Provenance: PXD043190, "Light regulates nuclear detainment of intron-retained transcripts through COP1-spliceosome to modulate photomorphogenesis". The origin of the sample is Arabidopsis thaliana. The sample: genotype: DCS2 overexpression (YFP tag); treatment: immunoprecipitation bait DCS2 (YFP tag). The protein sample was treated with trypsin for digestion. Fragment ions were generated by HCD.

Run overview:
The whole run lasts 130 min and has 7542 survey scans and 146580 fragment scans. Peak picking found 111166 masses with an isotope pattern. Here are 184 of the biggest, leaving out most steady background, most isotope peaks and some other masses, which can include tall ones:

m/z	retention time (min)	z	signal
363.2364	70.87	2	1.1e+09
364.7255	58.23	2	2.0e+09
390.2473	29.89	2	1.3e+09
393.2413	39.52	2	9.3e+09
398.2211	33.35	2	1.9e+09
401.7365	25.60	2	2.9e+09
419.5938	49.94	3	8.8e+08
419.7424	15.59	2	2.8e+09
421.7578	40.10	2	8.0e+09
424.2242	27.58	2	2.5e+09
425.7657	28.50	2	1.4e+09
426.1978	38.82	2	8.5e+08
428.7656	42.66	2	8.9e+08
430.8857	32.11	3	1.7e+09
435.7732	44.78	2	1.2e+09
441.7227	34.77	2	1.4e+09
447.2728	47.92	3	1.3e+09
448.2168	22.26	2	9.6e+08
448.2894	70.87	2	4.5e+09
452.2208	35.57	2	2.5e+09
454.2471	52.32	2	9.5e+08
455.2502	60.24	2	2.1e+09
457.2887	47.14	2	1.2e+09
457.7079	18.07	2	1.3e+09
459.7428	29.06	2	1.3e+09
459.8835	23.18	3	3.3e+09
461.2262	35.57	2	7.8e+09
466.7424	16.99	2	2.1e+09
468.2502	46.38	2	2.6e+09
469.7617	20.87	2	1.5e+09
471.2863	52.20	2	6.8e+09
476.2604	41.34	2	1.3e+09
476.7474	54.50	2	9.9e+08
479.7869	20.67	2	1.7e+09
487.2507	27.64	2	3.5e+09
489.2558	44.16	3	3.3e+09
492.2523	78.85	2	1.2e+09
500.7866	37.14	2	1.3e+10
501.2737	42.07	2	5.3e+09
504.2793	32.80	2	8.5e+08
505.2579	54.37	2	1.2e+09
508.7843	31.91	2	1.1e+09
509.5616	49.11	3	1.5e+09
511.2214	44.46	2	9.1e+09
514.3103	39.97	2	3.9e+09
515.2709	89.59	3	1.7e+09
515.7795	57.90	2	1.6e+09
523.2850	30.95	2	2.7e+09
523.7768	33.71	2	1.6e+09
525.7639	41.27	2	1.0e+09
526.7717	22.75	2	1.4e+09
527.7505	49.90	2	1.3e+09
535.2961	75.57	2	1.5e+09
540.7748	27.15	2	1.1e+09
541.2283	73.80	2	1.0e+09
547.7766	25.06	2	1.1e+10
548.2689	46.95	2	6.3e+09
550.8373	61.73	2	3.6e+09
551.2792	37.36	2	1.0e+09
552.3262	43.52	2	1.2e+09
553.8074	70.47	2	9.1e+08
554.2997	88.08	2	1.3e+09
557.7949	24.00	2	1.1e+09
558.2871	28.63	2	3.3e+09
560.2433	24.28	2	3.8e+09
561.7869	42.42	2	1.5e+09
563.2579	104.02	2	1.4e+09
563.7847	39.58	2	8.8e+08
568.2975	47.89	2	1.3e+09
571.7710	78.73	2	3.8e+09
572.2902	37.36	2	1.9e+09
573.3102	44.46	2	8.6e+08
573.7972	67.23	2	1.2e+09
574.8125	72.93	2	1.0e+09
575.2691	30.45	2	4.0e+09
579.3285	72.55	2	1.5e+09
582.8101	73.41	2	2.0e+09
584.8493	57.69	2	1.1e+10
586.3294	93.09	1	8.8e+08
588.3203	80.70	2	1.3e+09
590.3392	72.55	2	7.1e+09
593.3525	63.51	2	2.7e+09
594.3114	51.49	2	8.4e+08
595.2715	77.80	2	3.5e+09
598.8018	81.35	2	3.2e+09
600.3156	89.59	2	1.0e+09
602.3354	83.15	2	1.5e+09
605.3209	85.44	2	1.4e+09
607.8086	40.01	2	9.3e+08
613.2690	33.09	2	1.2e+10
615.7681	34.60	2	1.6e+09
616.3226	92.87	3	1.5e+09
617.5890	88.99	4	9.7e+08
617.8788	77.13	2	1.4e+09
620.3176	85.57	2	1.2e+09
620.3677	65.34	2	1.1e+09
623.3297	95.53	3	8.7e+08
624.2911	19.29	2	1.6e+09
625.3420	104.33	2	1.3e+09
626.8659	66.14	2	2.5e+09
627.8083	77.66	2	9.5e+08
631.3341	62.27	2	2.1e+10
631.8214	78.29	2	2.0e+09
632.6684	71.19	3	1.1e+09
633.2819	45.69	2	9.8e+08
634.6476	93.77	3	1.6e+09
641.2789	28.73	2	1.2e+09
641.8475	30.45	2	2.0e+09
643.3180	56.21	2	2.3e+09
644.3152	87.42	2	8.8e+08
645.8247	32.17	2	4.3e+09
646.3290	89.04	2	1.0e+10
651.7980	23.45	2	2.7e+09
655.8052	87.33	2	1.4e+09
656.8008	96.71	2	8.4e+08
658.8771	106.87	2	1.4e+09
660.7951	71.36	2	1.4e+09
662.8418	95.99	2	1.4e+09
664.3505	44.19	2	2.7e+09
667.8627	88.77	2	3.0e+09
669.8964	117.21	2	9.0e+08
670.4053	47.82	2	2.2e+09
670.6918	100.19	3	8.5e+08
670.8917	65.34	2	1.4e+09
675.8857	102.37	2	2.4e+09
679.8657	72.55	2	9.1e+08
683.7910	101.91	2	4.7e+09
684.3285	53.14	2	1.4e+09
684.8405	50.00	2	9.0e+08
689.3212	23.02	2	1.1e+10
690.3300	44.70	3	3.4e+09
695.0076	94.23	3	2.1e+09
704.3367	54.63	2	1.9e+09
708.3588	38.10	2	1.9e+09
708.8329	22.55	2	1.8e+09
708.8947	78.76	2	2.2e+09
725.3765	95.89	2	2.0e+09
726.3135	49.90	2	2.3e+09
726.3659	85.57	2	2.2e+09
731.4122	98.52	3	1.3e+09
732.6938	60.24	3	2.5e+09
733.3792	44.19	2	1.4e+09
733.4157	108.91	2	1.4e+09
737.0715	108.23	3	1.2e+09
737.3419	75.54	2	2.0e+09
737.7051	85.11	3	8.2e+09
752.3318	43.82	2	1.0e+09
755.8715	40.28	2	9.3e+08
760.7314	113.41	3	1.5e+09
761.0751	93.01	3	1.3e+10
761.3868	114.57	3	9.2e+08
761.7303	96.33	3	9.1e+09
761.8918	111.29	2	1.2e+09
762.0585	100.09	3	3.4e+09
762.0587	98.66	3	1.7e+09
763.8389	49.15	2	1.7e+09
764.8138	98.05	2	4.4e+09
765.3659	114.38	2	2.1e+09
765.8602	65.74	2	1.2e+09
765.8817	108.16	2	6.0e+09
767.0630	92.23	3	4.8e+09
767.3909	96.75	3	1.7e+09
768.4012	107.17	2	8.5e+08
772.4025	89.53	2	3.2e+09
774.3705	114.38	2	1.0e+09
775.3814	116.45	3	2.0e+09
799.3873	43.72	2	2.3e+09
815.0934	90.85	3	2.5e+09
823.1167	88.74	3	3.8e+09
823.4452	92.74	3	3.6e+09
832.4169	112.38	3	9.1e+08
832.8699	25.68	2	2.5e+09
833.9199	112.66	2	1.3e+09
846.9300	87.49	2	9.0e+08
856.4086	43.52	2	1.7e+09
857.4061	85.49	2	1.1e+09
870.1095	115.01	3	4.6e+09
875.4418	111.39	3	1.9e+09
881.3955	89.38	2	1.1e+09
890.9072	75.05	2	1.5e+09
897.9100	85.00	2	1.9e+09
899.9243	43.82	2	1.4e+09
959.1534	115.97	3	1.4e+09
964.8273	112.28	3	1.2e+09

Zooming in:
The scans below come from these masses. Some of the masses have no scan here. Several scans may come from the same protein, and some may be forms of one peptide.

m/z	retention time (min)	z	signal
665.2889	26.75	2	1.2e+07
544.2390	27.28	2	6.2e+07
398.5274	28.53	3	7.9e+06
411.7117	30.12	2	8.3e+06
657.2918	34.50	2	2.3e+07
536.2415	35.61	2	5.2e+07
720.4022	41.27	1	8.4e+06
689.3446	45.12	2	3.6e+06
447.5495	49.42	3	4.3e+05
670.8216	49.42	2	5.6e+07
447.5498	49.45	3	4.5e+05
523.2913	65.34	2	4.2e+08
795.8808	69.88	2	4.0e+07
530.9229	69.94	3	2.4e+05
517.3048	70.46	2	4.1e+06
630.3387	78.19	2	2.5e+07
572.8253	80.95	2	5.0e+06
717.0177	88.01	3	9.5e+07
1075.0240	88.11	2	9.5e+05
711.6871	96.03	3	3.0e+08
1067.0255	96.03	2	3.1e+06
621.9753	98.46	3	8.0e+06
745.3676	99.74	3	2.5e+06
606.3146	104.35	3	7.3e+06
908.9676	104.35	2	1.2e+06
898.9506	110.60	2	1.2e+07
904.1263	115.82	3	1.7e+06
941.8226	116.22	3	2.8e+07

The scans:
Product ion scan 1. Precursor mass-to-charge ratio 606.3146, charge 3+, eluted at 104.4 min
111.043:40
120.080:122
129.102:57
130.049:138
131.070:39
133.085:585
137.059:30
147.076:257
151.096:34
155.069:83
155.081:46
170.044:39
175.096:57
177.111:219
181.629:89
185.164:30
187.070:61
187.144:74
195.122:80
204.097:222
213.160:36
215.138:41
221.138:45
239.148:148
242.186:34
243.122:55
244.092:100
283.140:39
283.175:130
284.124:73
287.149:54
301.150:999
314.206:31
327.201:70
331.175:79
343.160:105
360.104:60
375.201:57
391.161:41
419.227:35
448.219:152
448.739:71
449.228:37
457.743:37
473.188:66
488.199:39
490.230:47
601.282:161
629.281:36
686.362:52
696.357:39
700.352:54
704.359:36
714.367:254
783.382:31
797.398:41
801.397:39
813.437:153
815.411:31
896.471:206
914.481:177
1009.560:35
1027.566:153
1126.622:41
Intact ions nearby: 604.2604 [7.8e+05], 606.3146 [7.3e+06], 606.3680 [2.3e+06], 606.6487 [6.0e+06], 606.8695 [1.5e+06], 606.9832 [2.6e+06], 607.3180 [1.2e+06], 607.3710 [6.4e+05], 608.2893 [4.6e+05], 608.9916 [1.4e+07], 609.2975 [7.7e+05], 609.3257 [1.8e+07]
Potential peptides:
* IKDEDIVTLVDQFPGQ | 0.99
Protein: Ribulose bisphosphate carboxylase/oxygenase activase, chloroplastic (RCA, P10896)
Peaks accounted for: y1 at 147.076; y2 at 204.097; y3 at 301.150; y4 at 448.219; b2 at 242.186; b5 at 601.282; b6 at 714.367; b7 at 813.437; b8 at 914.481; b8++ at 457.743; b9 at 1027.566; y1-NH3 at 130.049; y2-NH3 at 187.070; y3-H2O at 283.140; y3-NH3 at 284.124; b6-H2O at 696.357; b8-H2O at 896.471; b8-H2O++ at 448.739; b8-NH3++ at 449.228; b9-H2O at 1009.560; int PG at 155.081; int IV-CO at 185.164; int TL-CO at 187.144; int IV at 213.160; int TL at 215.138; int DQ at 244.092; int IVT at 314.206; int VDQ at 343.160; int DED at 360.104; int DQF at 391.161; int DEDI at 473.188; int KDED at 488.199; int VDQF at 490.230; imm F at 120.080

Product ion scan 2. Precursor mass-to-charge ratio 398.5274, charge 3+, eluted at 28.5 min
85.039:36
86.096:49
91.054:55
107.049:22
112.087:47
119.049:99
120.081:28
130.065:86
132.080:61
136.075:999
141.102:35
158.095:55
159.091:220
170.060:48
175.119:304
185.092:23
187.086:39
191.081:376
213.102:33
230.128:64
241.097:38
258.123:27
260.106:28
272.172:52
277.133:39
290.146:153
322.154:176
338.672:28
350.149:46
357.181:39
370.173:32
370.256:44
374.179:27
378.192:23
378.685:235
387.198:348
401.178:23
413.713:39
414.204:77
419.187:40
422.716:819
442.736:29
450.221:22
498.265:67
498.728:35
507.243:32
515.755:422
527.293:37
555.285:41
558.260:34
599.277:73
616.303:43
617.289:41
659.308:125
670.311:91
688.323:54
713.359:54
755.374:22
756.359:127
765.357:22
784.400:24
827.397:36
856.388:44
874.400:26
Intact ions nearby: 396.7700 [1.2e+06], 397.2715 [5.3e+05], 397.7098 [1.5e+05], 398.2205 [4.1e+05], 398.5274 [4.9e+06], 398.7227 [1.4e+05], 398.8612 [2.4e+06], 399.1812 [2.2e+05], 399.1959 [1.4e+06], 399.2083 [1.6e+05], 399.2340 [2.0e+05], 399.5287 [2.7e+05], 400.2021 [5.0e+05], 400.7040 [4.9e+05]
Potential peptides:
* YWAPTREDR | 0.99
Protein: Ribulose bisphosphate carboxylase/oxygenase activase, chloroplastic (RCA, P10896)
Peaks accounted for: y1 at 175.119; y2 at 290.146; y3 at 419.187; y5++ at 338.672; y6++ at 387.198; y7++ at 422.716; y8++ at 515.755; b2 at 350.149; y3-H2O at 401.178; y4-NH3 at 558.260; y5-NH3 at 659.308; y6-H2O at 755.374; y6-NH3 at 756.359; y6-H2O++ at 378.192; y6-NH3++ at 378.685; y7-NH3 at 827.397; y7-H2O++ at 413.713; y7-NH3++ at 414.204; y8-NH3++ at 507.243; a2 at 322.154; int WA-CO at 230.128; int WA at 258.123; int PTRED at 599.277; imm R-NH3 at 112.087; imm Y at 136.075; imm W at 159.091

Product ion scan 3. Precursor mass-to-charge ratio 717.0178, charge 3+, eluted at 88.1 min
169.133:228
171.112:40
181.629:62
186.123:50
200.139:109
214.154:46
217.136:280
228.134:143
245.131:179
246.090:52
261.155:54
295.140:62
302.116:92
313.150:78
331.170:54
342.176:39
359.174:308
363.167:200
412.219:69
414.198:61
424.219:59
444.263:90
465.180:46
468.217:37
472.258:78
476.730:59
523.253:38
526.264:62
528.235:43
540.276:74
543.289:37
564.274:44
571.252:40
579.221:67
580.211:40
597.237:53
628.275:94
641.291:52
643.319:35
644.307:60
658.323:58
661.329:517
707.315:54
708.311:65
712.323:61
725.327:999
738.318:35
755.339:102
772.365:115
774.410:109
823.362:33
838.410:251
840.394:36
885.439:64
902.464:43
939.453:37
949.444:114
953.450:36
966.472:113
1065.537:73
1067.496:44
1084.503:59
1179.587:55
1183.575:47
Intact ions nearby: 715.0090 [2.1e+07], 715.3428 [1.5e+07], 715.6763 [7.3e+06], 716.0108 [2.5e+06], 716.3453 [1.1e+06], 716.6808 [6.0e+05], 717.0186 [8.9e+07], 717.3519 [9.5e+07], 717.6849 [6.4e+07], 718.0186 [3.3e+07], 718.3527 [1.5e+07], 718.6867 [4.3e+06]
Potential peptides:
* LMNIADNPTNVQLPGM[Oxidation]YNK | 0.99
Protein: Ribulose bisphosphate carboxylase/oxygenase activase, chloroplastic (RCA, P10896)
Peaks accounted for: y2 at 261.155; y3 at 424.219; y4 at 571.252; y5 at 628.275; y6 at 725.327; y6++ at 363.167; y7 at 838.410; y8 at 966.472; y9 at 1065.537; y10 at 1179.587; b2 at 245.131; b3 at 359.174; b4 at 472.258; b5 at 543.289; b6 at 658.323; b7 at 772.365; b10 at 1084.503; b11 at 1183.575; y5-CH4SO at 564.274; y6-CH4SO at 661.329; y6-CH4SO++ at 331.170; y7-CH4SO at 774.410; y8-NH3 at 949.444; b5-NH3 at 526.264; b6-NH3 at 641.291; b7-NH3 at 755.339; a2 at 217.136; a4 at 444.263; int NI-CO at 200.139; int NI at 228.134; int MN at 246.090; int NPT-H2O at 295.140; int PGM[Oxidation] at 302.116; int NPT at 313.150; int NVQ at 342.176; int PTNV at 412.219; int NIAD at 414.198; int PGM[Oxidation]Y at 465.180; int PTNVQ at 540.276; int PGM[Oxidation]YN at 579.221

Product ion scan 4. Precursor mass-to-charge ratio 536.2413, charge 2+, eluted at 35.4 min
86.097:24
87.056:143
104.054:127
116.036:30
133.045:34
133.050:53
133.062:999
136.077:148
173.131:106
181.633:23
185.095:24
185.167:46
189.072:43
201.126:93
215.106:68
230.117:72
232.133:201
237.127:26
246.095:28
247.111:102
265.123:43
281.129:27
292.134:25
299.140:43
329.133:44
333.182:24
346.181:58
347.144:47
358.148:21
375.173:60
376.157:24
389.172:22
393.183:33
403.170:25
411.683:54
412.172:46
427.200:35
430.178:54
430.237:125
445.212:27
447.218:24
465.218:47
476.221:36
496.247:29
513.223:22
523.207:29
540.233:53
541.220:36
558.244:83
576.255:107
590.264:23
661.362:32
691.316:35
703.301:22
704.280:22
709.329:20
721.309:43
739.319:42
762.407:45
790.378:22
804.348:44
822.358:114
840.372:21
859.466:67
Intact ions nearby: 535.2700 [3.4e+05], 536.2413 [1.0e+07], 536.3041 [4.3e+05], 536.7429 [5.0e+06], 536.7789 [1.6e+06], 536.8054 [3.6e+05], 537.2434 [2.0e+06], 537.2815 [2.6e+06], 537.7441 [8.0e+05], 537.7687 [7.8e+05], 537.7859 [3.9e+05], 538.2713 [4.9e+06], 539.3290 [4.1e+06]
Potential peptides:
* MGGTTQYTVN | 0.99
Protein: Ribulose bisphosphate carboxylase/oxygenase activase, chloroplastic (RCA, P10896)
Peaks accounted for: y1 at 133.062; y2 at 232.133; y3 at 333.182; y4 at 496.247; b2 at 189.072; b3 at 246.095; b4 at 347.144; b6 at 576.255; b7 at 739.319; b8 at 840.372; y1-NH3 at 116.036; y2-NH3 at 215.106; b4-H2O at 329.133; b5-H2O at 430.178; b6-H2O at 558.244; b7-H2O at 721.309; b8-H2O at 822.358; int TV-CO at 173.131; int TV at 201.126; int TQ at 230.117; int YT-CO at 237.127; int YT-H2O at 247.111; int YT at 265.123; int QY at 292.134; int TQY-H2O at 375.173; int TQY at 393.183; imm N at 87.056; imm M at 104.054; imm Y at 136.077

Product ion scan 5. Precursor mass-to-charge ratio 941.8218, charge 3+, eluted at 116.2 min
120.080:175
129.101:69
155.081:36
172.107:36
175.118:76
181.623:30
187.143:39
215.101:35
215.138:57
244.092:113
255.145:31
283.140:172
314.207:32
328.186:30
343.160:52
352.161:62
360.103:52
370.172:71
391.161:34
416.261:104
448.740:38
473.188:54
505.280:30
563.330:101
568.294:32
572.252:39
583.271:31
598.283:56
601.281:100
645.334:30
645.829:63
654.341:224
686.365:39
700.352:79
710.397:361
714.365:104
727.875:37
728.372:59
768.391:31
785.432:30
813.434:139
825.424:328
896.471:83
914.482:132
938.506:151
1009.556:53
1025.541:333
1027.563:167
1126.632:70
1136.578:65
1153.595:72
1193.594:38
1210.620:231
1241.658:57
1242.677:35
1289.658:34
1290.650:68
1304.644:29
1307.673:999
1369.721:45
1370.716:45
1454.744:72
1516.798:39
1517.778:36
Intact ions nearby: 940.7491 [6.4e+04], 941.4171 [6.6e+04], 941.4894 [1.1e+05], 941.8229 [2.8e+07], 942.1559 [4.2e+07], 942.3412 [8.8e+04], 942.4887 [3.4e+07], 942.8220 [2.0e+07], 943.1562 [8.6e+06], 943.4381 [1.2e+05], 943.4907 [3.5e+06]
Compared with scan 1, the neutral mass is about 1006.52 Da heavier. The peaks in common include that scan's b5, b6, b7, b8 and b9. Shifted by that mass: scan 1's y1 to 1153.595 (y10 here), y2 to 1210.620 (y11 here), y3 to 1307.673 (y12 here), y4 to 1454.744 (y13 here).
Potential peptides:
* IKDEDIVTLVDQFPGQSIDFFGALR | 0.99
Protein: Ribulose bisphosphate carboxylase/oxygenase activase, chloroplastic (RCA, P10896)
Peaks accounted for: y1 at 175.118; y4 at 416.261; y5 at 563.330; y6 at 710.397; y7 at 825.424; y8 at 938.506; y9 at 1025.541; y10 at 1153.595; y11 at 1210.620; y12 at 1307.673; y12++ at 654.341; y13 at 1454.744; y13++ at 727.875; b5 at 601.281; b6 at 714.365; b7 at 813.434; b8 at 914.482; b9 at 1027.563; b10 at 1126.632; b11 at 1241.658; b12 at 1369.721; b13 at 1516.798; y10-NH3 at 1136.578; y10-H2O++ at 568.294; y11-NH3 at 1193.594; y12-H2O at 1289.658; y12-NH3 at 1290.650; y12-H2O++ at 645.334; y12-NH3++ at 645.829; b5-H2O at 583.271; b8-H2O at 896.471; b8-H2O++ at 448.740; b9-H2O at 1009.556; b9-H2O++ at 505.280; int PG at 155.081; int TL-CO at 187.143; int VD at 215.101; int TL at 215.138; int DQ at 244.092; int PGQ at 283.140; int IVT at 314.207; int DIV at 328.186; int VDQ at 343.160; int DED at 360.103; int PGQS at 370.172; int DQF at 391.161; int DEDI at 473.188; int PGQSID at 598.283; imm F at 120.080; y13++ M+1 at 728.372; b12 M+1 at 1370.716

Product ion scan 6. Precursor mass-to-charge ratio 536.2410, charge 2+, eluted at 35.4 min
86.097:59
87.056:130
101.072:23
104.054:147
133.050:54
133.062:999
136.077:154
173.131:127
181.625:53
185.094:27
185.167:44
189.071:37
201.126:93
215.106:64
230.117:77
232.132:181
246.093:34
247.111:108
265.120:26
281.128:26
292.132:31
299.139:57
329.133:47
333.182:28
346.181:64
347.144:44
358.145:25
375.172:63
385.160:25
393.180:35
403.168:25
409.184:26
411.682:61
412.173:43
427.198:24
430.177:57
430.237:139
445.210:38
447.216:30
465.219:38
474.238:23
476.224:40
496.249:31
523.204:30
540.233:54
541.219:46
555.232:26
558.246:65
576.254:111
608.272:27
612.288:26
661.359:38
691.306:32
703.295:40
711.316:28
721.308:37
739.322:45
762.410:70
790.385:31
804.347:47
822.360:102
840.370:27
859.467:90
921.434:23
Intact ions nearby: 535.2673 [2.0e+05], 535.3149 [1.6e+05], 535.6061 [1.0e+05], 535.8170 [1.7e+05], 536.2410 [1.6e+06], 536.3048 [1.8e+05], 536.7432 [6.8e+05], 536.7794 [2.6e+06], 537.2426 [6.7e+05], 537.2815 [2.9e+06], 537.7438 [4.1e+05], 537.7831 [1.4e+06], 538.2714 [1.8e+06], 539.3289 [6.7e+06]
The same precursor as scan 4 and at about the same time. Recurring here: that scan's b4, b6, b7, b8, y1, y2, y3 and y4.
Potential peptides:
* MGGTTQYTVN | 0.99
Protein: Ribulose bisphosphate carboxylase/oxygenase activase, chloroplastic (RCA, P10896)
Peaks accounted for: y1 at 133.062; y2 at 232.132; y3 at 333.182; y4 at 496.249; b2 at 189.071; b3 at 246.093; b4 at 347.144; b6 at 576.254; b7 at 739.322; b8 at 840.370; y2-NH3 at 215.106; b4-H2O at 329.133; b5-H2O at 430.177; b6-H2O at 558.246; b7-H2O at 721.308; b8-H2O at 822.360; b9-H2O at 921.434; int TV-CO at 173.131; int TV at 201.126; int TQ at 230.117; int YT-H2O at 247.111; int YT at 265.120; int QY at 292.132; int TQY-H2O at 375.172; int TQY at 393.180; imm N at 87.056; imm Q at 101.072; imm M at 104.054; imm Y at 136.077

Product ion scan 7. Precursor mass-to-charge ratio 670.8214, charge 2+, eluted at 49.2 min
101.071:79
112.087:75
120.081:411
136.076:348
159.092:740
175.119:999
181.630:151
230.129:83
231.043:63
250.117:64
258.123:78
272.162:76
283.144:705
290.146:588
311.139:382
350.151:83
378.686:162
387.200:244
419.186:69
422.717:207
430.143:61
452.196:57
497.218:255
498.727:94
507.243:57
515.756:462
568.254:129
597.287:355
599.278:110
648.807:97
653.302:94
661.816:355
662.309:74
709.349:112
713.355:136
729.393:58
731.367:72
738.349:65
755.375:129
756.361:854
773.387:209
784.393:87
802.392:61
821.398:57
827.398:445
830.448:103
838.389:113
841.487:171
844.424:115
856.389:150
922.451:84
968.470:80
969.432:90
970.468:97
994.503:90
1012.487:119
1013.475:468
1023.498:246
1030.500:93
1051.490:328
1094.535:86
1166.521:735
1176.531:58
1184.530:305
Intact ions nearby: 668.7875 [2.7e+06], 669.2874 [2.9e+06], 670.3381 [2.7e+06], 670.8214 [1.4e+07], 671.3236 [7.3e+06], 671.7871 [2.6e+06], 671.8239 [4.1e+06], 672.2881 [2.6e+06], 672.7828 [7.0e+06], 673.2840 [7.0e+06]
Compared with scan 2, the neutral mass is about 147.07 Da heavier. The peaks in common include that scan's y1, y2, y3, y6++, y7++ and y8++. Moved by the same mass: that scan's b2 to 497.218 (b3 here).
Potential peptides:
* FYWAPTREDR | 0.99
Protein: Ribulose bisphosphate carboxylase/oxygenase activase, chloroplastic (RCA, P10896)
Peaks accounted for: y1 at 175.119; y2 at 290.146; y3 at 419.186; y6 at 773.387; y6++ at 387.200; y7 at 844.424; y7++ at 422.717; y8 at 1030.500; y8++ at 515.756; y9++ at 597.287; b2 at 311.139; b3 at 497.218; b4 at 568.254; b7 at 922.451; b8 at 1051.490; b9 at 1166.521; y6-H2O at 755.375; y6-NH3 at 756.361; y6-NH3++ at 378.686; y7-NH3 at 827.398; y8-H2O at 1012.487; y8-NH3 at 1013.475; y8-NH3++ at 507.243; y9-NH3 at 1176.531; a2 at 283.144; a8 at 1023.498; prec-H2O++ at 661.816; prec-NH3++ at 662.309; int WA-CO at 230.129; int WA at 258.123; int YW at 350.151; int PTRED at 599.278; imm R-NH3 at 112.087; imm F at 120.081; imm Y at 136.076; imm W at 159.092

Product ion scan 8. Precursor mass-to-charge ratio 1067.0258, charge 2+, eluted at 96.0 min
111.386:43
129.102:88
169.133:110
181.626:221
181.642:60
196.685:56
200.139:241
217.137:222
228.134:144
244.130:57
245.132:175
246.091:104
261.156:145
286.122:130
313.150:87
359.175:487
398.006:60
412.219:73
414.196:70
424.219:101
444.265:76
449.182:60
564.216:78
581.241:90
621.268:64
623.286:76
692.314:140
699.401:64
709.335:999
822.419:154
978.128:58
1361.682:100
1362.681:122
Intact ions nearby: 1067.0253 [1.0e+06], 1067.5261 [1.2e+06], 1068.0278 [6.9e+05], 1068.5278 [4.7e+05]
Against scan 3, the neutral mass is about 15.99 Da lighter. Shared peaks include scan 3's b2, b3, y2 and y3. Shifted by that mass: scan 3's y6 to 709.335, y7 to 822.419.
Potential peptides:
* LMNIADNPTNVQLPGMYNK | 0.90
Protein: Ribulose bisphosphate carboxylase/oxygenase activase, chloroplastic (RCA, P10896)
Peaks accounted for: y2 at 261.156; y3 at 424.219; y6 at 709.335; y7 at 822.419; y12 at 1361.682; b2 at 245.132; b3 at 359.175; y1-H2O at 129.102; y2-NH3 at 244.130; y6-NH3 at 692.314; a2 at 217.137; int NI-CO at 200.139; int NI at 228.134; int MN at 246.091; int PGM at 286.122; int NPT at 313.150; int PTNV at 412.219; int NIAD at 414.196; int PGMY at 449.182; y12 M+1 at 1362.681

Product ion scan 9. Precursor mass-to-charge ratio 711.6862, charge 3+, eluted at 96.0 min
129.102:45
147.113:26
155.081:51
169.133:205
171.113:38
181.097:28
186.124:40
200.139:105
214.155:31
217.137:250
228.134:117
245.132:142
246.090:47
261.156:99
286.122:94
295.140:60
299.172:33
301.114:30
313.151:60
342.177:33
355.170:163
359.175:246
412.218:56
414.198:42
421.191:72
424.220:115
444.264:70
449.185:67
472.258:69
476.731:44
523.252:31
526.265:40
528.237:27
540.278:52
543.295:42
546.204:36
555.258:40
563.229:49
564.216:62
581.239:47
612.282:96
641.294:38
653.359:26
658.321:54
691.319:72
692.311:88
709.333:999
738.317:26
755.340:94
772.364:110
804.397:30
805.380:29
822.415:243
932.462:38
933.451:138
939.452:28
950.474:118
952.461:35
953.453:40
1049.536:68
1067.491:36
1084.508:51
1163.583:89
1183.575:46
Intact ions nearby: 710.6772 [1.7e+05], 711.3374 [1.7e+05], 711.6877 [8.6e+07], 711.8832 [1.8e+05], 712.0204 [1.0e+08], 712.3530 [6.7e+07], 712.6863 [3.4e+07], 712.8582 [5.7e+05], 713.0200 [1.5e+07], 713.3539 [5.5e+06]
Same neutral mass as scan 8, in a different charge state and at about the same time. Recurring here: scan 8's b2, b3, y2, y3, y6 and y7.
Potential peptides:
* LMNIADNPTNVQLPGMYNK | 0.99
Protein: Ribulose bisphosphate carboxylase/oxygenase activase, chloroplastic (RCA, P10896)
Peaks accounted for: y1 at 147.113; y2 at 261.156; y3 at 424.220; y4 at 555.258; y5 at 612.282; y6 at 709.333; y6++ at 355.170; y7 at 822.415; y8 at 950.474; y9 at 1049.536; y10 at 1163.583; b2 at 245.132; b3 at 359.175; b4 at 472.258; b5 at 543.295; b6 at 658.321; b7 at 772.364; b10 at 1084.508; b11 at 1183.575; y1-H2O at 129.102; y6-NH3 at 692.311; y8-NH3 at 933.451; b5-NH3 at 526.265; b6-NH3 at 641.294; b7-NH3 at 755.340; b9-H2O at 952.461; b10-NH3 at 1067.491; a2 at 217.137; a4 at 444.264; int PG at 155.081; int NI-CO at 200.139; int NI at 228.134; int MN at 246.090; int PGM at 286.122; int NPT-H2O at 295.140; int NIA at 299.172; int ADN at 301.114; int NPT at 313.151; int NVQ at 342.177; int PTNV at 412.218; int NIAD at 414.198; int PGMY at 449.185; int PTNVQ at 540.278; int PGMYN at 563.229; int PTNVQL at 653.359

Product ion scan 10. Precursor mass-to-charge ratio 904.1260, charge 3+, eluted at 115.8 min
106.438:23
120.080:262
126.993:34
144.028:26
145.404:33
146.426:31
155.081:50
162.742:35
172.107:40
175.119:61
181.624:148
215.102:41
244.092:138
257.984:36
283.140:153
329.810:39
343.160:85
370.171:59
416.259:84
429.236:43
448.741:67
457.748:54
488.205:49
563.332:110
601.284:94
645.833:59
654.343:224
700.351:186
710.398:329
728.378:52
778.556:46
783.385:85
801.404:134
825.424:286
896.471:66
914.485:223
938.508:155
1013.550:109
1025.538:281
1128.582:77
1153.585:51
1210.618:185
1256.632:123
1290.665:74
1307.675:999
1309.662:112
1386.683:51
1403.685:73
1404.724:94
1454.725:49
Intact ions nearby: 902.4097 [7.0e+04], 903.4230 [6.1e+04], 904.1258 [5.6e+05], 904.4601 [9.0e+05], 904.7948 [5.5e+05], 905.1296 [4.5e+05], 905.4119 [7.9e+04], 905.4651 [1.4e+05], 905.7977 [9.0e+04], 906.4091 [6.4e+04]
Relative to scan 5, the neutral mass is about 113.09 Da lighter. Shared peaks include that scan's y7, y8, y9, y10, y11, y12, y12++ and y13. Moved by the same mass: that scan's b5 to 488.205 (b4 here), b6 to 601.284 (b5 here), b7 to 700.351 (b6 here), b8 to 801.404 (b7 here), b9 to 914.485 (b8 here).
Potential peptides:
* KDEDIVTLVDQFPGQSIDFFGALR | 0.99
Protein: Ribulose bisphosphate carboxylase/oxygenase activase, chloroplastic (RCA, P10896)
Peaks accounted for: y1 at 175.119; y4 at 416.259; y5 at 563.332; y6 at 710.398; y7 at 825.424; y8 at 938.508; y9 at 1025.538; y10 at 1153.585; y11 at 1210.618; y12 at 1307.675; y12++ at 654.343; y13 at 1454.725; b4 at 488.205; b5 at 601.284; b6 at 700.351; b7 at 801.404; b8 at 914.485; b8++ at 457.748; b9 at 1013.550; b10 at 1128.582; b11 at 1256.632; b12 at 1403.685; y12-NH3 at 1290.665; y12-NH3++ at 645.833; b7-H2O at 783.385; b8-H2O at 896.471; b8-H2O++ at 448.741; b12-NH3 at 1386.683; int PG at 155.081; int VD at 215.102; int DQ at 244.092; int PGQ at 283.140; int VDQ at 343.160; int PGQS at 370.171; int DIVT at 429.236; imm F at 120.080

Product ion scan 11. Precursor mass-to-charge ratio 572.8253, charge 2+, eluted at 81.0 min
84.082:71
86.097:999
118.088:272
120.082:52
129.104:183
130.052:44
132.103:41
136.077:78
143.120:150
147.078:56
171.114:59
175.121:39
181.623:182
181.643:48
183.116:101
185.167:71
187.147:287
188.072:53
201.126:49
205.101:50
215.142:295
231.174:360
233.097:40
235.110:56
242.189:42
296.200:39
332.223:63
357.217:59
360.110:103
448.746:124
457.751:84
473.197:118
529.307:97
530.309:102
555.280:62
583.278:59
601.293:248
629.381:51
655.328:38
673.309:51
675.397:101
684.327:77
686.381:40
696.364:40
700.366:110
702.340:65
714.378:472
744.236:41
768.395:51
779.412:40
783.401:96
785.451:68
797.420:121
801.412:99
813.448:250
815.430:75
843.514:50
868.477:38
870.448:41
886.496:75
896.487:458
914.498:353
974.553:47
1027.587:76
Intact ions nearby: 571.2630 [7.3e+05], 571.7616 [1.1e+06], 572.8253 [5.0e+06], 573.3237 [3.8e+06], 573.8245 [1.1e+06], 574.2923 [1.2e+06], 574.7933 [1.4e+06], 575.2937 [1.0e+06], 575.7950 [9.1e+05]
Relative to scan 1, this peptide measures about 672.29 Da lighter. Shared peaks include that scan's b2, b5, b6, b7, b8, b8++ and b9.
Potential peptides:
* IKDEDIVTLV | 0.99
Protein: Ribulose bisphosphate carboxylase/oxygenase activase, chloroplastic (RCA, P10896)
Peaks accounted for: y1 at 118.088; y2 at 231.174; y3 at 332.223; b2 at 242.189; b3 at 357.217; b5 at 601.293; b6 at 714.378; b7 at 813.448; b8 at 914.498; b8++ at 457.751; b9 at 1027.587; b5-H2O at 583.278; b6-H2O at 696.364; b8-H2O at 896.487; b8-H2O++ at 448.746; a6 at 686.381; a7 at 785.451; a8 at 886.496; int VT-H2O at 183.116; int TL-CO at 187.147; int VT at 201.126; int TL at 215.142; int DED at 360.110; int DEDI at 473.197; imm K-NH3 at 84.082; imm L/I at 86.097

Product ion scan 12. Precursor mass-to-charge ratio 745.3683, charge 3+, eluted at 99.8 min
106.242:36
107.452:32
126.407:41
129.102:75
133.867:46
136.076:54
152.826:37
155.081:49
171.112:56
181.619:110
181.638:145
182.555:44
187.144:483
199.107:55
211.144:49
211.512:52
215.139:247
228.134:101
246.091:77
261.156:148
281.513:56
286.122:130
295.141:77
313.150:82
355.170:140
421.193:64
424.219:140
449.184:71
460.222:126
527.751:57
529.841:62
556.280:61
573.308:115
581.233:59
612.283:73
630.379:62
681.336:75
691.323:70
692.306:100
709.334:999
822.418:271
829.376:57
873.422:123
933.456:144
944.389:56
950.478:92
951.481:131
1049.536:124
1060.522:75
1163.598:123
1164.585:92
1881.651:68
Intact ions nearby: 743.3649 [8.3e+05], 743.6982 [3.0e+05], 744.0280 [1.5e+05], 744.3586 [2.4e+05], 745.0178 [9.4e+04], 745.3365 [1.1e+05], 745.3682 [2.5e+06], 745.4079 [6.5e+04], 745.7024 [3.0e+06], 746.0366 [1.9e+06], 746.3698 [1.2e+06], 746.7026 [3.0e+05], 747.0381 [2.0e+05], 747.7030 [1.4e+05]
Compared with scan 8, this peptide measures about 101.05 Da heavier. Shared peaks include scan 8's y2, y3, y6 and y7. Shifted by that mass: that scan's b3 to 460.222 (b4 here).
Potential peptides:
* TLMNIADNPTNVQLPGMYNK | 0.99
Protein: Ribulose bisphosphate carboxylase/oxygenase activase, chloroplastic (RCA, P10896)
Peaks accounted for: y2 at 261.156; y3 at 424.219; y5 at 612.283; y6 at 709.334; y6++ at 355.170; y7 at 822.418; y8 at 950.478; y9 at 1049.536; y10 at 1163.598; b2 at 215.139; b4 at 460.222; b5 at 573.308; b8 at 873.422; y1-H2O at 129.102; y6-NH3 at 692.306; y8-NH3 at 933.456; b5-NH3 at 556.280; a2 at 187.144; int PG at 155.081; int PT-CO at 171.112; int PT at 199.107; int LP at 211.144; int NI at 228.134; int MN at 246.091; int PGM at 286.122; int NPT-H2O at 295.141; int NPT at 313.150; int PGMY at 449.184; imm Y at 136.076

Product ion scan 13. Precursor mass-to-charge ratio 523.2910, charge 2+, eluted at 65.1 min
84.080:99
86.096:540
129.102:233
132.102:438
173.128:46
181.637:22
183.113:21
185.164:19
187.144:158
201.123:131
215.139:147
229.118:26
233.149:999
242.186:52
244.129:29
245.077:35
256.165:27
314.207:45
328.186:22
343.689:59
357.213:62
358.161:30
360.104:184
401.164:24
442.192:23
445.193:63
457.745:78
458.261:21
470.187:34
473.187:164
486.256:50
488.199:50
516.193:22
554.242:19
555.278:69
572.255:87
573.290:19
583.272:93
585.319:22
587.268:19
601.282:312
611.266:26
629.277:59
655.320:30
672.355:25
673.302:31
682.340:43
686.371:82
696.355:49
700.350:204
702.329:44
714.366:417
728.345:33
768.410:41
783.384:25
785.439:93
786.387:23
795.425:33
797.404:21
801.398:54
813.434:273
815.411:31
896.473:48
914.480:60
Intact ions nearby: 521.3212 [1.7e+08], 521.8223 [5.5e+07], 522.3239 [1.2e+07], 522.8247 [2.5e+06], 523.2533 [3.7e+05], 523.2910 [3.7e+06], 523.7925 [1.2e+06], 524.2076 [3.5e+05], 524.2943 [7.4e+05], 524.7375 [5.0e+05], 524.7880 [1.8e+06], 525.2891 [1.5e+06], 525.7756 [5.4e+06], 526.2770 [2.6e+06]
Compared with scan 11, this peptide measures about 99.07 Da lighter. The peaks in common include that scan's b2, b3, b5, b6, b7, b8 and b8++. Moved by the same mass: that scan's y2 to 132.102 (y1 here), y3 to 233.149 (y2 here).
Potential peptides:
* IKDEDIVTL | 0.99
Protein: Ribulose bisphosphate carboxylase/oxygenase activase, chloroplastic (RCA, P10896)
Peaks accounted for: y1 at 132.102; y2 at 233.149; b2 at 242.186; b3 at 357.213; b4 at 486.256; b5 at 601.282; b6 at 714.366; b7 at 813.434; b8 at 914.480; b8++ at 457.745; y2-H2O at 215.139; y3-H2O at 314.207; y7-H2O at 786.387; b5-H2O at 583.272; b6-H2O at 696.355; b7-H2O at 795.425; b8-H2O at 896.473; a4 at 458.261; a5 at 573.290; a6 at 686.371; a7 at 785.439; int VT-CO at 173.128; int VT-H2O at 183.113; int VT at 201.123; int DI at 229.118; int KD at 244.129; int DE at 245.077; int DIV at 328.186; int EDI at 358.161; int DED at 360.104; int DEDI at 473.187; int KDED at 488.199; imm K-NH3 at 84.080; imm L/I at 86.096

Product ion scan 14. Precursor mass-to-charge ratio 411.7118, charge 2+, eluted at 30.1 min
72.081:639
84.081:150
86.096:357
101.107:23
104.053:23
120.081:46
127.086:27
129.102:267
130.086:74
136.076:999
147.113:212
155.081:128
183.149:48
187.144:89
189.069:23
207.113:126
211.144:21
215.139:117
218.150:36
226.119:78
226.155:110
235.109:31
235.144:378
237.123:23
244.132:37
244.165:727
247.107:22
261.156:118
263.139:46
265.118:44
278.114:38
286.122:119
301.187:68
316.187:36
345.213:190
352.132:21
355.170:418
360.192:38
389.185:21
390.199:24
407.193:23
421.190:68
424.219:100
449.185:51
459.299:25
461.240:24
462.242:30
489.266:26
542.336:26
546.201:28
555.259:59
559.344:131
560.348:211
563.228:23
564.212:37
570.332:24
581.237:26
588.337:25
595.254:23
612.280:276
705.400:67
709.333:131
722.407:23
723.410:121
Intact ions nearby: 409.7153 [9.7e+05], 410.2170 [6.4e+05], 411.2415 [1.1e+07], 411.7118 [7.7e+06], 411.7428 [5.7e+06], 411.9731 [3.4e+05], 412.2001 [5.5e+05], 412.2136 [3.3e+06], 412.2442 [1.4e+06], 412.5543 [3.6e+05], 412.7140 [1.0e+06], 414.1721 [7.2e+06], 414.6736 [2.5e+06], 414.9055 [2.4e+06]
Against scan 9, this peptide measures about 1310.63 Da lighter. Shared peaks include that scan's y1, y2, y3, y4, y5, y6 and y6++.
Potential peptides:
* LPGMYNK | 0.99
Protein: Ribulose bisphosphate carboxylase/oxygenase activase, chloroplastic (RCA, P10896)
Peaks accounted for: y1 at 147.113; y2 at 261.156; y3 at 424.219; y4 at 555.259; y5 at 612.280; y6 at 709.333; y6++ at 355.170; b2 at 211.144; y1-H2O at 129.102; y1-NH3 at 130.086; y2-NH3 at 244.132; y3-NH3 at 407.193; y5-NH3 at 595.254; a2 at 183.149; int PGM at 286.122; int GMY at 352.132; int PGMY at 449.185; int PGMYN at 563.228; imm K-NH3 at 84.081; imm L/I at 86.096; imm K at 101.107; imm M at 104.053; imm Y at 136.076

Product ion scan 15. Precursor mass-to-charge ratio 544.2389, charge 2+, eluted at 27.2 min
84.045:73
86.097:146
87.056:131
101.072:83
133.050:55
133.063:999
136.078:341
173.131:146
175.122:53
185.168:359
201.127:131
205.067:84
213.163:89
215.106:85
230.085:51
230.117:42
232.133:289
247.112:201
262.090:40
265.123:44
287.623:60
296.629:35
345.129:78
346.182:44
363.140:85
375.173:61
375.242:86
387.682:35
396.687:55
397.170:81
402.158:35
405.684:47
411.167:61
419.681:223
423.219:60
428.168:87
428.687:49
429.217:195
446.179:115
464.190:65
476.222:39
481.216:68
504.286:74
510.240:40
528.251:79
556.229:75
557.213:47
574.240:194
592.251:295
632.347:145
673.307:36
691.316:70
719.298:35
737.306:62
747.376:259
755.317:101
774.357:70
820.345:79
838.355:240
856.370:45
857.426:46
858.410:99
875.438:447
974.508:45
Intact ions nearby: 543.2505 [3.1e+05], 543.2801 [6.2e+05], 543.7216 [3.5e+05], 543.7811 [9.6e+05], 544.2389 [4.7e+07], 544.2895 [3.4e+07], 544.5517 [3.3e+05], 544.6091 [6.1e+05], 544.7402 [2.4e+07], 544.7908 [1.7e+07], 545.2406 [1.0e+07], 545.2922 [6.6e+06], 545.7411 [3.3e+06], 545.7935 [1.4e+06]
Relative to scan 4, the neutral mass is about 16.00 Da heavier. Shared peaks include scan 4's y1 and y2. Moved by the same mass: that scan's b2 to 205.067, b3 to 262.090, b4 to 363.140, b6 to 592.251, b7 to 755.317.
Potential peptides:
* M[Oxidation]GGTTQYTVN | 0.99
Protein: Ribulose bisphosphate carboxylase/oxygenase activase, chloroplastic (RCA, P10896)
Peaks accounted for: y1 at 133.063; y2 at 232.133; b2 at 205.067; b3 at 262.090; b4 at 363.140; b5 at 464.190; b6 at 592.251; b7 at 755.317; b8 at 856.370; y2-NH3 at 215.106; b4-H2O at 345.129; b5-H2O at 446.179; b6-CH4SO at 528.251; b6-H2O at 574.240; b7-CH4SO at 691.316; b7-H2O at 737.306; b8-H2O at 838.355; imm Q-NH3 at 84.045; imm N at 87.056; imm Q at 101.072; imm Y at 136.078

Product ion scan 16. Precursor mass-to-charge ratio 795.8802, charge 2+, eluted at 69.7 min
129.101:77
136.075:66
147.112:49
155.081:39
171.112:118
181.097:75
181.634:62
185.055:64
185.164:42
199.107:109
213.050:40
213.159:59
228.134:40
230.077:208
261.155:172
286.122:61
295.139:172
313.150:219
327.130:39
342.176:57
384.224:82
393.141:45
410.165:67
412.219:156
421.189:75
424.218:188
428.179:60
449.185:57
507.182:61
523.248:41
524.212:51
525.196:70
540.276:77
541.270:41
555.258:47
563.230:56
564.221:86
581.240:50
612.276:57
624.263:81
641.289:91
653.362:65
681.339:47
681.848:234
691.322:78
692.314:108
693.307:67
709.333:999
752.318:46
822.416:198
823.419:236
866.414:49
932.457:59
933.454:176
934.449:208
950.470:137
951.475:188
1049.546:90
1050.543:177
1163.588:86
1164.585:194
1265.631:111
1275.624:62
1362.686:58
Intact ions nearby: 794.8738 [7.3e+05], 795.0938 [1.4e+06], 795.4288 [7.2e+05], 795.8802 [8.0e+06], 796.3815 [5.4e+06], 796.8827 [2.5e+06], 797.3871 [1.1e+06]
Against scan 9, the neutral mass is about 542.29 Da lighter. Shared peaks include that scan's y3, y4, y5, y6, y7, y8, y9 and y10. Moved by the same mass: scan 9's b7 to 230.077 (b2 here), b11 to 641.289 (b6 here).
Potential peptides:
* DNPTNVQLPGMYNK | 0.99
Protein: Ribulose bisphosphate carboxylase/oxygenase activase, chloroplastic (RCA, P10896)
Peaks accounted for: y1 at 147.112; y2 at 261.155; y3 at 424.218; y4 at 555.258; y5 at 612.276; y6 at 709.333; y7 at 822.416; y8 at 950.470; y9 at 1049.546; y10 at 1163.588; y12++ at 681.339; b2 at 230.077; b3 at 327.130; b4 at 428.179; b6 at 641.289; y1-H2O at 129.101; y6-NH3 at 692.314; y8-NH3 at 933.454; b2-NH3 at 213.050; b4-H2O at 410.165; b5-H2O at 524.212; b5-NH3 at 525.196; b6-NH3 at 624.263; b7-NH3 at 752.318; int PG at 155.081; int PT-CO at 171.112; int PT-H2O at 181.097; int PT at 199.107; int VQ at 228.134; int PGM at 286.122; int NPT-H2O at 295.139; int NPT at 313.150; int NVQ at 342.176; int PTNV at 412.219; int PGMY at 449.185; int PTNVQ at 540.276; int PGMYN at 563.230; int PTNVQL at 653.362; imm Y at 136.075; y8-NH3 M+1 at 934.449

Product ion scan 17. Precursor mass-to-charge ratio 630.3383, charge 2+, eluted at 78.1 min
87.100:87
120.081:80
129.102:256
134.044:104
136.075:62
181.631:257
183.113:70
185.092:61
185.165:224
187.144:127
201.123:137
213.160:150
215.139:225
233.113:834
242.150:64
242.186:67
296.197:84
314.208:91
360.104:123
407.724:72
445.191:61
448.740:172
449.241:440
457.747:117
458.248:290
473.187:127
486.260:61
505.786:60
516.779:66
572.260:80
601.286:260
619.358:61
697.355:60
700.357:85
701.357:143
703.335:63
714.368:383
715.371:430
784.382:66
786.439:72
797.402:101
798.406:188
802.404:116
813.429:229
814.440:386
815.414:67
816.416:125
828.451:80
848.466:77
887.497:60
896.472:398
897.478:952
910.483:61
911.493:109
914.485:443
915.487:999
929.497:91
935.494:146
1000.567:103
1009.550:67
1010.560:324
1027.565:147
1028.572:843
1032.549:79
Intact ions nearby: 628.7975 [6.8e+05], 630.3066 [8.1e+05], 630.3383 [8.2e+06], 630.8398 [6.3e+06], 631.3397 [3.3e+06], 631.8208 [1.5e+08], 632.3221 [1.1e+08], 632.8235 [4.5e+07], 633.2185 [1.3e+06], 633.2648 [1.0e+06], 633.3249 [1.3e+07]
Against scan 11, the neutral mass is about 115.03 Da heavier. Recurring here: scan 11's b2, b5, b6, b8, b8++ and b9. Shifted by that mass: scan 11's y1 to 233.113 (y2 here).
Potential peptides:
* IKDEDIVTLVD | 0.99
Protein: Ribulose bisphosphate carboxylase/oxygenase activase, chloroplastic (RCA, P10896)
Peaks accounted for: y1 at 134.044; y2 at 233.113; b2 at 242.186; b4 at 486.260; b5 at 601.286; b6 at 714.368; b7 at 813.429; b8 at 914.485; b8++ at 457.747; b9 at 1027.565; b8-H2O at 896.472; b8-H2O++ at 448.740; b9-H2O at 1009.550; int IVT-H2O at 296.197; int IVT at 314.208; int DED at 360.104; int DEDI at 473.187

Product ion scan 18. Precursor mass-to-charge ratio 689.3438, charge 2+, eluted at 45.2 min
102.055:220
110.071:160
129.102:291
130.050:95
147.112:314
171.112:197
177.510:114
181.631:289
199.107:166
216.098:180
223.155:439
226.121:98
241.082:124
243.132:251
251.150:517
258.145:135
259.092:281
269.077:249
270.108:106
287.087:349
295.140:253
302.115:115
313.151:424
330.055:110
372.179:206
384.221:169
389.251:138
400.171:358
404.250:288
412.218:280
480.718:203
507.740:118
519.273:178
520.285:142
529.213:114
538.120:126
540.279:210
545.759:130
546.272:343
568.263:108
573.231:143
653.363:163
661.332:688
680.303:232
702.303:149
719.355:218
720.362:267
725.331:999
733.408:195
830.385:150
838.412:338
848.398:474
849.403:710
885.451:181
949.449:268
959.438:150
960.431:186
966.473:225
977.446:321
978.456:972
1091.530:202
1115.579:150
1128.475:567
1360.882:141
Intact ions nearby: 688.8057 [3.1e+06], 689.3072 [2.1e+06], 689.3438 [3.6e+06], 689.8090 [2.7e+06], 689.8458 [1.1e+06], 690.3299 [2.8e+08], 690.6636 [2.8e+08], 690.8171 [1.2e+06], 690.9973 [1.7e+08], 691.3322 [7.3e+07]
Against scan 3, the neutral mass is about 771.36 Da lighter. Recurring here: that scan's y6, y7 and y8. Shifted by that mass: scan 3's b10 to 313.151 (b3 here), b11 to 412.218 (b4 here).
Potential peptides:
* PTNVQLPGM[Oxidation]YNK | 0.99
Protein: Ribulose bisphosphate carboxylase/oxygenase activase, chloroplastic (RCA, P10896)
Peaks accounted for: y1 at 147.112; y6 at 725.331; y7 at 838.412; y8 at 966.473; b2 at 199.107; b3 at 313.151; b4 at 412.218; b5 at 540.279; b6 at 653.363; y1-H2O at 129.102; y6-CH4SO at 661.332; y8-NH3 at 949.449; y10-CH4SO at 1115.579; b3-H2O at 295.140; a2 at 171.112; int PGM[Oxidation] at 302.115

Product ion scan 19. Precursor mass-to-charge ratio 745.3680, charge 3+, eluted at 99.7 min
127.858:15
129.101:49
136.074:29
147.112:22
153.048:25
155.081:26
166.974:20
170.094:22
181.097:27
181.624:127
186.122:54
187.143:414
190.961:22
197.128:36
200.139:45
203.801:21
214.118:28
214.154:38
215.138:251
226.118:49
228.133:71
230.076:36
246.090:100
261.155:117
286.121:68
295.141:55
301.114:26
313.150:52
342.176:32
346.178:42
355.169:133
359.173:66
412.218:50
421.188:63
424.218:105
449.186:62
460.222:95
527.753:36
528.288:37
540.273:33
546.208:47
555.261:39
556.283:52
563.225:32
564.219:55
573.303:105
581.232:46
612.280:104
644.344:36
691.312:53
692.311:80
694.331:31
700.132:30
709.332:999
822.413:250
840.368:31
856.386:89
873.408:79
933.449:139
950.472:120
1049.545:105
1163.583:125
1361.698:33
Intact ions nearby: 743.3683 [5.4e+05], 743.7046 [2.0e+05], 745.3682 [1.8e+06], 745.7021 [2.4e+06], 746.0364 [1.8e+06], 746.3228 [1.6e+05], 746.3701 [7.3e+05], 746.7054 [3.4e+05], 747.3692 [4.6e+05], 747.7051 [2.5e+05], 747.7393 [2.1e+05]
The same precursor as scan 12 and at about the same time. The peaks in common include that scan's y3, y5, y6, y6++, y7, y8, y9 and y10.
Potential peptides:
* TLMNIADNPTNVQLPGMYNK | 0.99
Protein: Ribulose bisphosphate carboxylase/oxygenase activase, chloroplastic (RCA, P10896)
Peaks accounted for: y1 at 147.112; y2 at 261.155; y3 at 424.218; y4 at 555.261; y5 at 612.280; y6 at 709.332; y6++ at 355.169; y7 at 822.413; y8 at 950.472; y9 at 1049.545; y10 at 1163.583; y12 at 1361.698; b2 at 215.138; b3 at 346.178; b4 at 460.222; b5 at 573.303; b6 at 644.344; b8 at 873.408; y1-H2O at 129.101; y6-NH3 at 692.311; y8-NH3 at 933.449; b2-H2O at 197.128; b5-NH3 at 556.283; b8-NH3 at 856.386; a2 at 187.143; int PG at 155.081; int NV-CO at 186.122; int NI-CO at 200.139; int NV at 214.118; int NI at 228.133; int DN at 230.076; int MN at 246.090; int PGM at 286.121; int NPT-H2O at 295.141; int ADN at 301.114; int NPT at 313.150; int NVQ at 342.176; int LMN at 359.173; int PTNV at 412.218; int PGMY at 449.186; int PTNVQ at 540.273; int PGMYN at 563.225; imm Y at 136.074

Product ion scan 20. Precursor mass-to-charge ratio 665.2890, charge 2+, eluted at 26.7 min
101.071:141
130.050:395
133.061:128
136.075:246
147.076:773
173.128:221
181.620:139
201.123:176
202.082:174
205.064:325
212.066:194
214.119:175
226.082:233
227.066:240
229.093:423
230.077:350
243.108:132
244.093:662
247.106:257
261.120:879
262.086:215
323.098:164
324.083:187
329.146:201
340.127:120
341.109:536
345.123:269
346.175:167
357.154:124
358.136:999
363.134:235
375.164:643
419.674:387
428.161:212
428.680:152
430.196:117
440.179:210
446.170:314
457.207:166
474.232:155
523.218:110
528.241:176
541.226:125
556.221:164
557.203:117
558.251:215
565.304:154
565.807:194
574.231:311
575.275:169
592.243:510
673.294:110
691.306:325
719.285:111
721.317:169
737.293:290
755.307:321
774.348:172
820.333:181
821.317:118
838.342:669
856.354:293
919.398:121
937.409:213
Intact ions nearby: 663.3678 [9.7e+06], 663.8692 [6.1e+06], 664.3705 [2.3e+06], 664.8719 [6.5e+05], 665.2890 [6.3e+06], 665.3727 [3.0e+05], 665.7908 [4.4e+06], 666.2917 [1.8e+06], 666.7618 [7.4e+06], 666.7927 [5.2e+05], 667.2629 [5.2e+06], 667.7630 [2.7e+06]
Against scan 15, the neutral mass is about 242.10 Da heavier. Shared peaks include that scan's b2, b3, b4, b6, b7 and b8. Shifted by that mass: scan 15's y1 to 375.164 (y3 here), y2 to 474.232 (y4 here).
Potential peptides:
* M[Oxidation]GGTTQYTVNNQ | 0.99
Protein: Ribulose bisphosphate carboxylase/oxygenase activase, chloroplastic (RCA, P10896)
Peaks accounted for: y1 at 147.076; y2 at 261.120; y3 at 375.164; y4 at 474.232; y5 at 575.275; b2 at 205.064; b3 at 262.086; b4 at 363.134; b6 at 592.243; b7 at 755.307; b8 at 856.354; y1-NH3 at 130.050; y2-H2O at 243.108; y2-NH3 at 244.093; y3-H2O at 357.154; y3-NH3 at 358.136; y4-NH3 at 457.207; y5-NH3 at 558.251; y6-NH3 at 721.317; b4-H2O at 345.123; b5-H2O at 446.170; b6-CH4SO at 528.241; b6-H2O at 574.231; b7-CH4SO at 691.306; b7-H2O at 737.293; b8-H2O at 838.342; b9-H2O at 937.409; int TV-CO at 173.128; int TV at 201.123; int VN at 214.119; int NN at 229.093; imm Q at 101.071; imm Y at 136.075

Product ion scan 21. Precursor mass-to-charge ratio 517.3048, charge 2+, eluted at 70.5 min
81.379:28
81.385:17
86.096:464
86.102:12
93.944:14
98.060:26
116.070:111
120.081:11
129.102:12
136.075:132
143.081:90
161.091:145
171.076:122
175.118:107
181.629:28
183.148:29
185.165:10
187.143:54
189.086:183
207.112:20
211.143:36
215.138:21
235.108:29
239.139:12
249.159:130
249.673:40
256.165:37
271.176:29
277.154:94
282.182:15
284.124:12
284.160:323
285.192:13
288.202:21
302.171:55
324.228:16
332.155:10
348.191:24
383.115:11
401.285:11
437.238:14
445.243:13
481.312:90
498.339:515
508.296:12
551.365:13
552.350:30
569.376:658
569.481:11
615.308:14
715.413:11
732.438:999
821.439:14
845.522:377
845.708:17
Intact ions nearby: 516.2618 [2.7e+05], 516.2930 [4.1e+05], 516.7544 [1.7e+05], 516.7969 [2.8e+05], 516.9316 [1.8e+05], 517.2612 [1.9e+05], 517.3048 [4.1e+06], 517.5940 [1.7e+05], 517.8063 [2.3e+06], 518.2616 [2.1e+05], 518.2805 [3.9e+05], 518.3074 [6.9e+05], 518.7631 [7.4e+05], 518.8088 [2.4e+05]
Potential peptides:
* STLYAPLIR | 0.99
Protein: Ribulose bisphosphate carboxylase/oxygenase activase, chloroplastic (RCA, P10896)
Peaks accounted for: y1 at 175.118; y2 at 288.202; y3 at 401.285; y4 at 498.339; y4++ at 249.673; y5 at 569.376; y5++ at 285.192; y6 at 732.438; y7 at 845.522; b2 at 189.086; b3 at 302.171; y2-NH3 at 271.176; y4-NH3 at 481.312; y5-NH3 at 552.350; y6-NH3 at 715.413; b2-H2O at 171.076; b3-H2O at 284.160; b6-H2O at 615.308; a2 at 161.091; prec-H2O++ at 508.296; int PL-CO at 183.148; int TL-CO at 187.143; int YA-CO at 207.112; int PL at 211.143; int TL at 215.138; int YA at 235.108; int LY-CO at 249.159; int LY at 277.154; int APL at 282.182; int PLI at 324.228; int LYA at 348.191; int LYAP at 445.243; imm L/I at 86.096; imm Y at 136.075

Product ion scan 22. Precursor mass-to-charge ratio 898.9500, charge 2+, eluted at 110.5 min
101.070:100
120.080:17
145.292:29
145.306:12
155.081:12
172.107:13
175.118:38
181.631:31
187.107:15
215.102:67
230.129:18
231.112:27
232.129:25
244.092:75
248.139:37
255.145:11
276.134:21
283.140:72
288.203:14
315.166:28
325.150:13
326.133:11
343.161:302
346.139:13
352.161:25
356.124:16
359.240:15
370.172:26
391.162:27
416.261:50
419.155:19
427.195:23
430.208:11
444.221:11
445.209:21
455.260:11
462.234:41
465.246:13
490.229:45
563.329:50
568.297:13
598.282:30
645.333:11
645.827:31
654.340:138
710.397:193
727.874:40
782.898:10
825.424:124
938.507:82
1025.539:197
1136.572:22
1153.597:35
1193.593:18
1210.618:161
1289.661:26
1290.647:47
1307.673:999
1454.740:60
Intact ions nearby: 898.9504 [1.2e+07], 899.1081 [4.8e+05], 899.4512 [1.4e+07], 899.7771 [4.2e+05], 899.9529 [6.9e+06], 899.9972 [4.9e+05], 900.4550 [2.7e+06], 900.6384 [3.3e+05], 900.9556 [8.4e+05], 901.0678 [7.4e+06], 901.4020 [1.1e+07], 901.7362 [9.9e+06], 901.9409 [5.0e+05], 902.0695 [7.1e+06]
Relative to scan 10, the neutral mass is about 913.47 Da lighter. The peaks in common include scan 10's y7, y8, y9, y10, y11, y12, y12++ and y13. Moved by the same mass: scan 10's b11 to 343.161 (b3 here).
Potential peptides:
* VDQFPGQSIDFFGALR | 0.99
Protein: Ribulose bisphosphate carboxylase/oxygenase activase, chloroplastic (RCA, P10896)
Peaks accounted for: y1 at 175.118; y2 at 288.203; y3 at 359.240; y4 at 416.261; y5 at 563.329; y6 at 710.397; y7 at 825.424; y8 at 938.507; y9 at 1025.539; y10 at 1153.597; y11 at 1210.618; y12 at 1307.673; y12++ at 654.340; y13 at 1454.740; y13++ at 727.874; b2 at 215.102; b3 at 343.161; b4 at 490.229; y10-NH3 at 1136.572; y10-H2O++ at 568.297; y11-NH3 at 1193.593; y12-H2O at 1289.661; y12-NH3 at 1290.647; y12-H2O++ at 645.333; y12-NH3++ at 645.827; y14-H2O++ at 782.898; b3-H2O at 325.150; b3-NH3 at 326.133; a2 at 187.107; a3 at 315.166; a4 at 462.234; int PG at 155.081; int DQ at 244.092; int QF-CO at 248.139; int QF at 276.134; int PGQ at 283.140; int PGQS at 370.172; int DQF at 391.162; int QFPG at 430.208; int PGQSID at 598.282; imm Q at 101.070; imm F at 120.080

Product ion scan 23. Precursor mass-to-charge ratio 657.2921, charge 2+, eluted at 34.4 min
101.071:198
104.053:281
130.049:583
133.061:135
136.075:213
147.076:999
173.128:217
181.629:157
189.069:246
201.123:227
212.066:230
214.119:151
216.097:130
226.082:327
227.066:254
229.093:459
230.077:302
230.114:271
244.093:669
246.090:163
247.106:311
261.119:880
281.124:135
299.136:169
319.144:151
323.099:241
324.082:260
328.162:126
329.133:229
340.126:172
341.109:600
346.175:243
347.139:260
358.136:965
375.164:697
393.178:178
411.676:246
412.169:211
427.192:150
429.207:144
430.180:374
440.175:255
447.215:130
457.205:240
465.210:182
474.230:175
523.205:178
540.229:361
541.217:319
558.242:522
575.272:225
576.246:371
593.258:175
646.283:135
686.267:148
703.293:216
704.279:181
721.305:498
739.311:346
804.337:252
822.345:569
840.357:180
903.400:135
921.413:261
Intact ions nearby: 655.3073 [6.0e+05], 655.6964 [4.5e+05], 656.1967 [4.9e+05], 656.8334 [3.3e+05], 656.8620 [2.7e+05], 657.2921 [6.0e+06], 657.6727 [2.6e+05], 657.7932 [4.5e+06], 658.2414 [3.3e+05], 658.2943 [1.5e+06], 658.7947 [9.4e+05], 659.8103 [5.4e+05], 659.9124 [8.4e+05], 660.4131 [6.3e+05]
Compared with scan 20, this peptide measures about 15.99 Da lighter. The peaks in common include scan 20's y1, y2, y3, y4 and y5. Moved by the same mass: scan 20's b2 to 189.069, b3 to 246.090, b4 to 347.139, b6 to 576.246, b7 to 739.311.
Potential peptides:
* MGGTTQYTVNNQ | 0.99
Protein: Ribulose bisphosphate carboxylase/oxygenase activase, chloroplastic (RCA, P10896)
Peaks accounted for: y1 at 147.076; y2 at 261.119; y3 at 375.164; y4 at 474.230; y5 at 575.272; b2 at 189.069; b3 at 246.090; b4 at 347.139; b6 at 576.246; b7 at 739.311; b8 at 840.357; y1-NH3 at 130.049; y2-NH3 at 244.093; y3-NH3 at 358.136; y4-NH3 at 457.205; b5-H2O at 430.180; b7-H2O at 721.305; b8-H2O at 822.345; b9-H2O at 921.413; a4 at 319.144; int TV-CO at 173.128; int TV at 201.123; int VN at 214.119; int GGT at 216.097; int NN at 229.093; int TQ at 230.114; int VNN at 328.162; int TQY at 393.178; int TVNN at 429.207; imm Q at 101.071; imm M at 104.053; imm Y at 136.075

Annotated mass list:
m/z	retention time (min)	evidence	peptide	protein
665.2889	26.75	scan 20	M[Oxidation]GGTTQYTVNNQ	RCA
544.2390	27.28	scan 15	M[Oxidation]GGTTQYTVN	RCA
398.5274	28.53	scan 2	YWAPTREDR	RCA
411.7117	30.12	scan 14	LPGMYNK	RCA
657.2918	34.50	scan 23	MGGTTQYTVNNQ	RCA
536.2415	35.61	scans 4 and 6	MGGTTQYTVN	RCA
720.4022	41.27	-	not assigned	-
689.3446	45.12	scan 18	PTNVQLPGM[Oxidation]YNK	RCA
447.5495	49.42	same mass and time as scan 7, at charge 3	FYWAPTREDR	RCA
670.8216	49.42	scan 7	FYWAPTREDR	RCA
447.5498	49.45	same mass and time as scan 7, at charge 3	FYWAPTREDR	RCA
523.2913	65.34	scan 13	IKDEDIVTL	RCA
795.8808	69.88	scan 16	DNPTNVQLPGMYNK	RCA
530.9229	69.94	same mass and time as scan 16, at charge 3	DNPTNVQLPGMYNK	RCA
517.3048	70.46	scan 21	STLYAPLIR	RCA
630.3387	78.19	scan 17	IKDEDIVTLVD	RCA
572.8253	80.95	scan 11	IKDEDIVTLV	RCA
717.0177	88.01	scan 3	LMNIADNPTNVQLPGM[Oxidation]YNK	RCA
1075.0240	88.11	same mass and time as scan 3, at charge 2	LMNIADNPTNVQLPGM[Oxidation]YNK	RCA
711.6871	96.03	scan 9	LMNIADNPTNVQLPGMYNK	RCA
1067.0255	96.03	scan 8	LMNIADNPTNVQLPGMYNK	RCA
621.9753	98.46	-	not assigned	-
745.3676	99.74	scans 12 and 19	TLMNIADNPTNVQLPGMYNK	RCA
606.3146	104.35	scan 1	IKDEDIVTLVDQFPGQ	RCA
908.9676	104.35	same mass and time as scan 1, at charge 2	IKDEDIVTLVDQFPGQ	RCA
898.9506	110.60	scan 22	VDQFPGQSIDFFGALR	RCA
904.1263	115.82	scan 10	KDEDIVTLVDQFPGQSIDFFGALR	RCA
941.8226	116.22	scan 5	IKDEDIVTLVDQFPGQSIDFFGALR	RCA

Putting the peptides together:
- Scans 1, 2, 3, 4, 5, 6, 7, 8, 9, 10, 11, 12, 13, 14, 15, 16, 17, 18, 19, 20, 21, 22 and 23: 17 peptides of Ribulose bisphosphate carboxylase/oxygenase activase, chloroplastic (RCA, P10896). These scans cover residues 237-248, 253-272, 288-296, 303-312 and 325-349 of its 474 residues.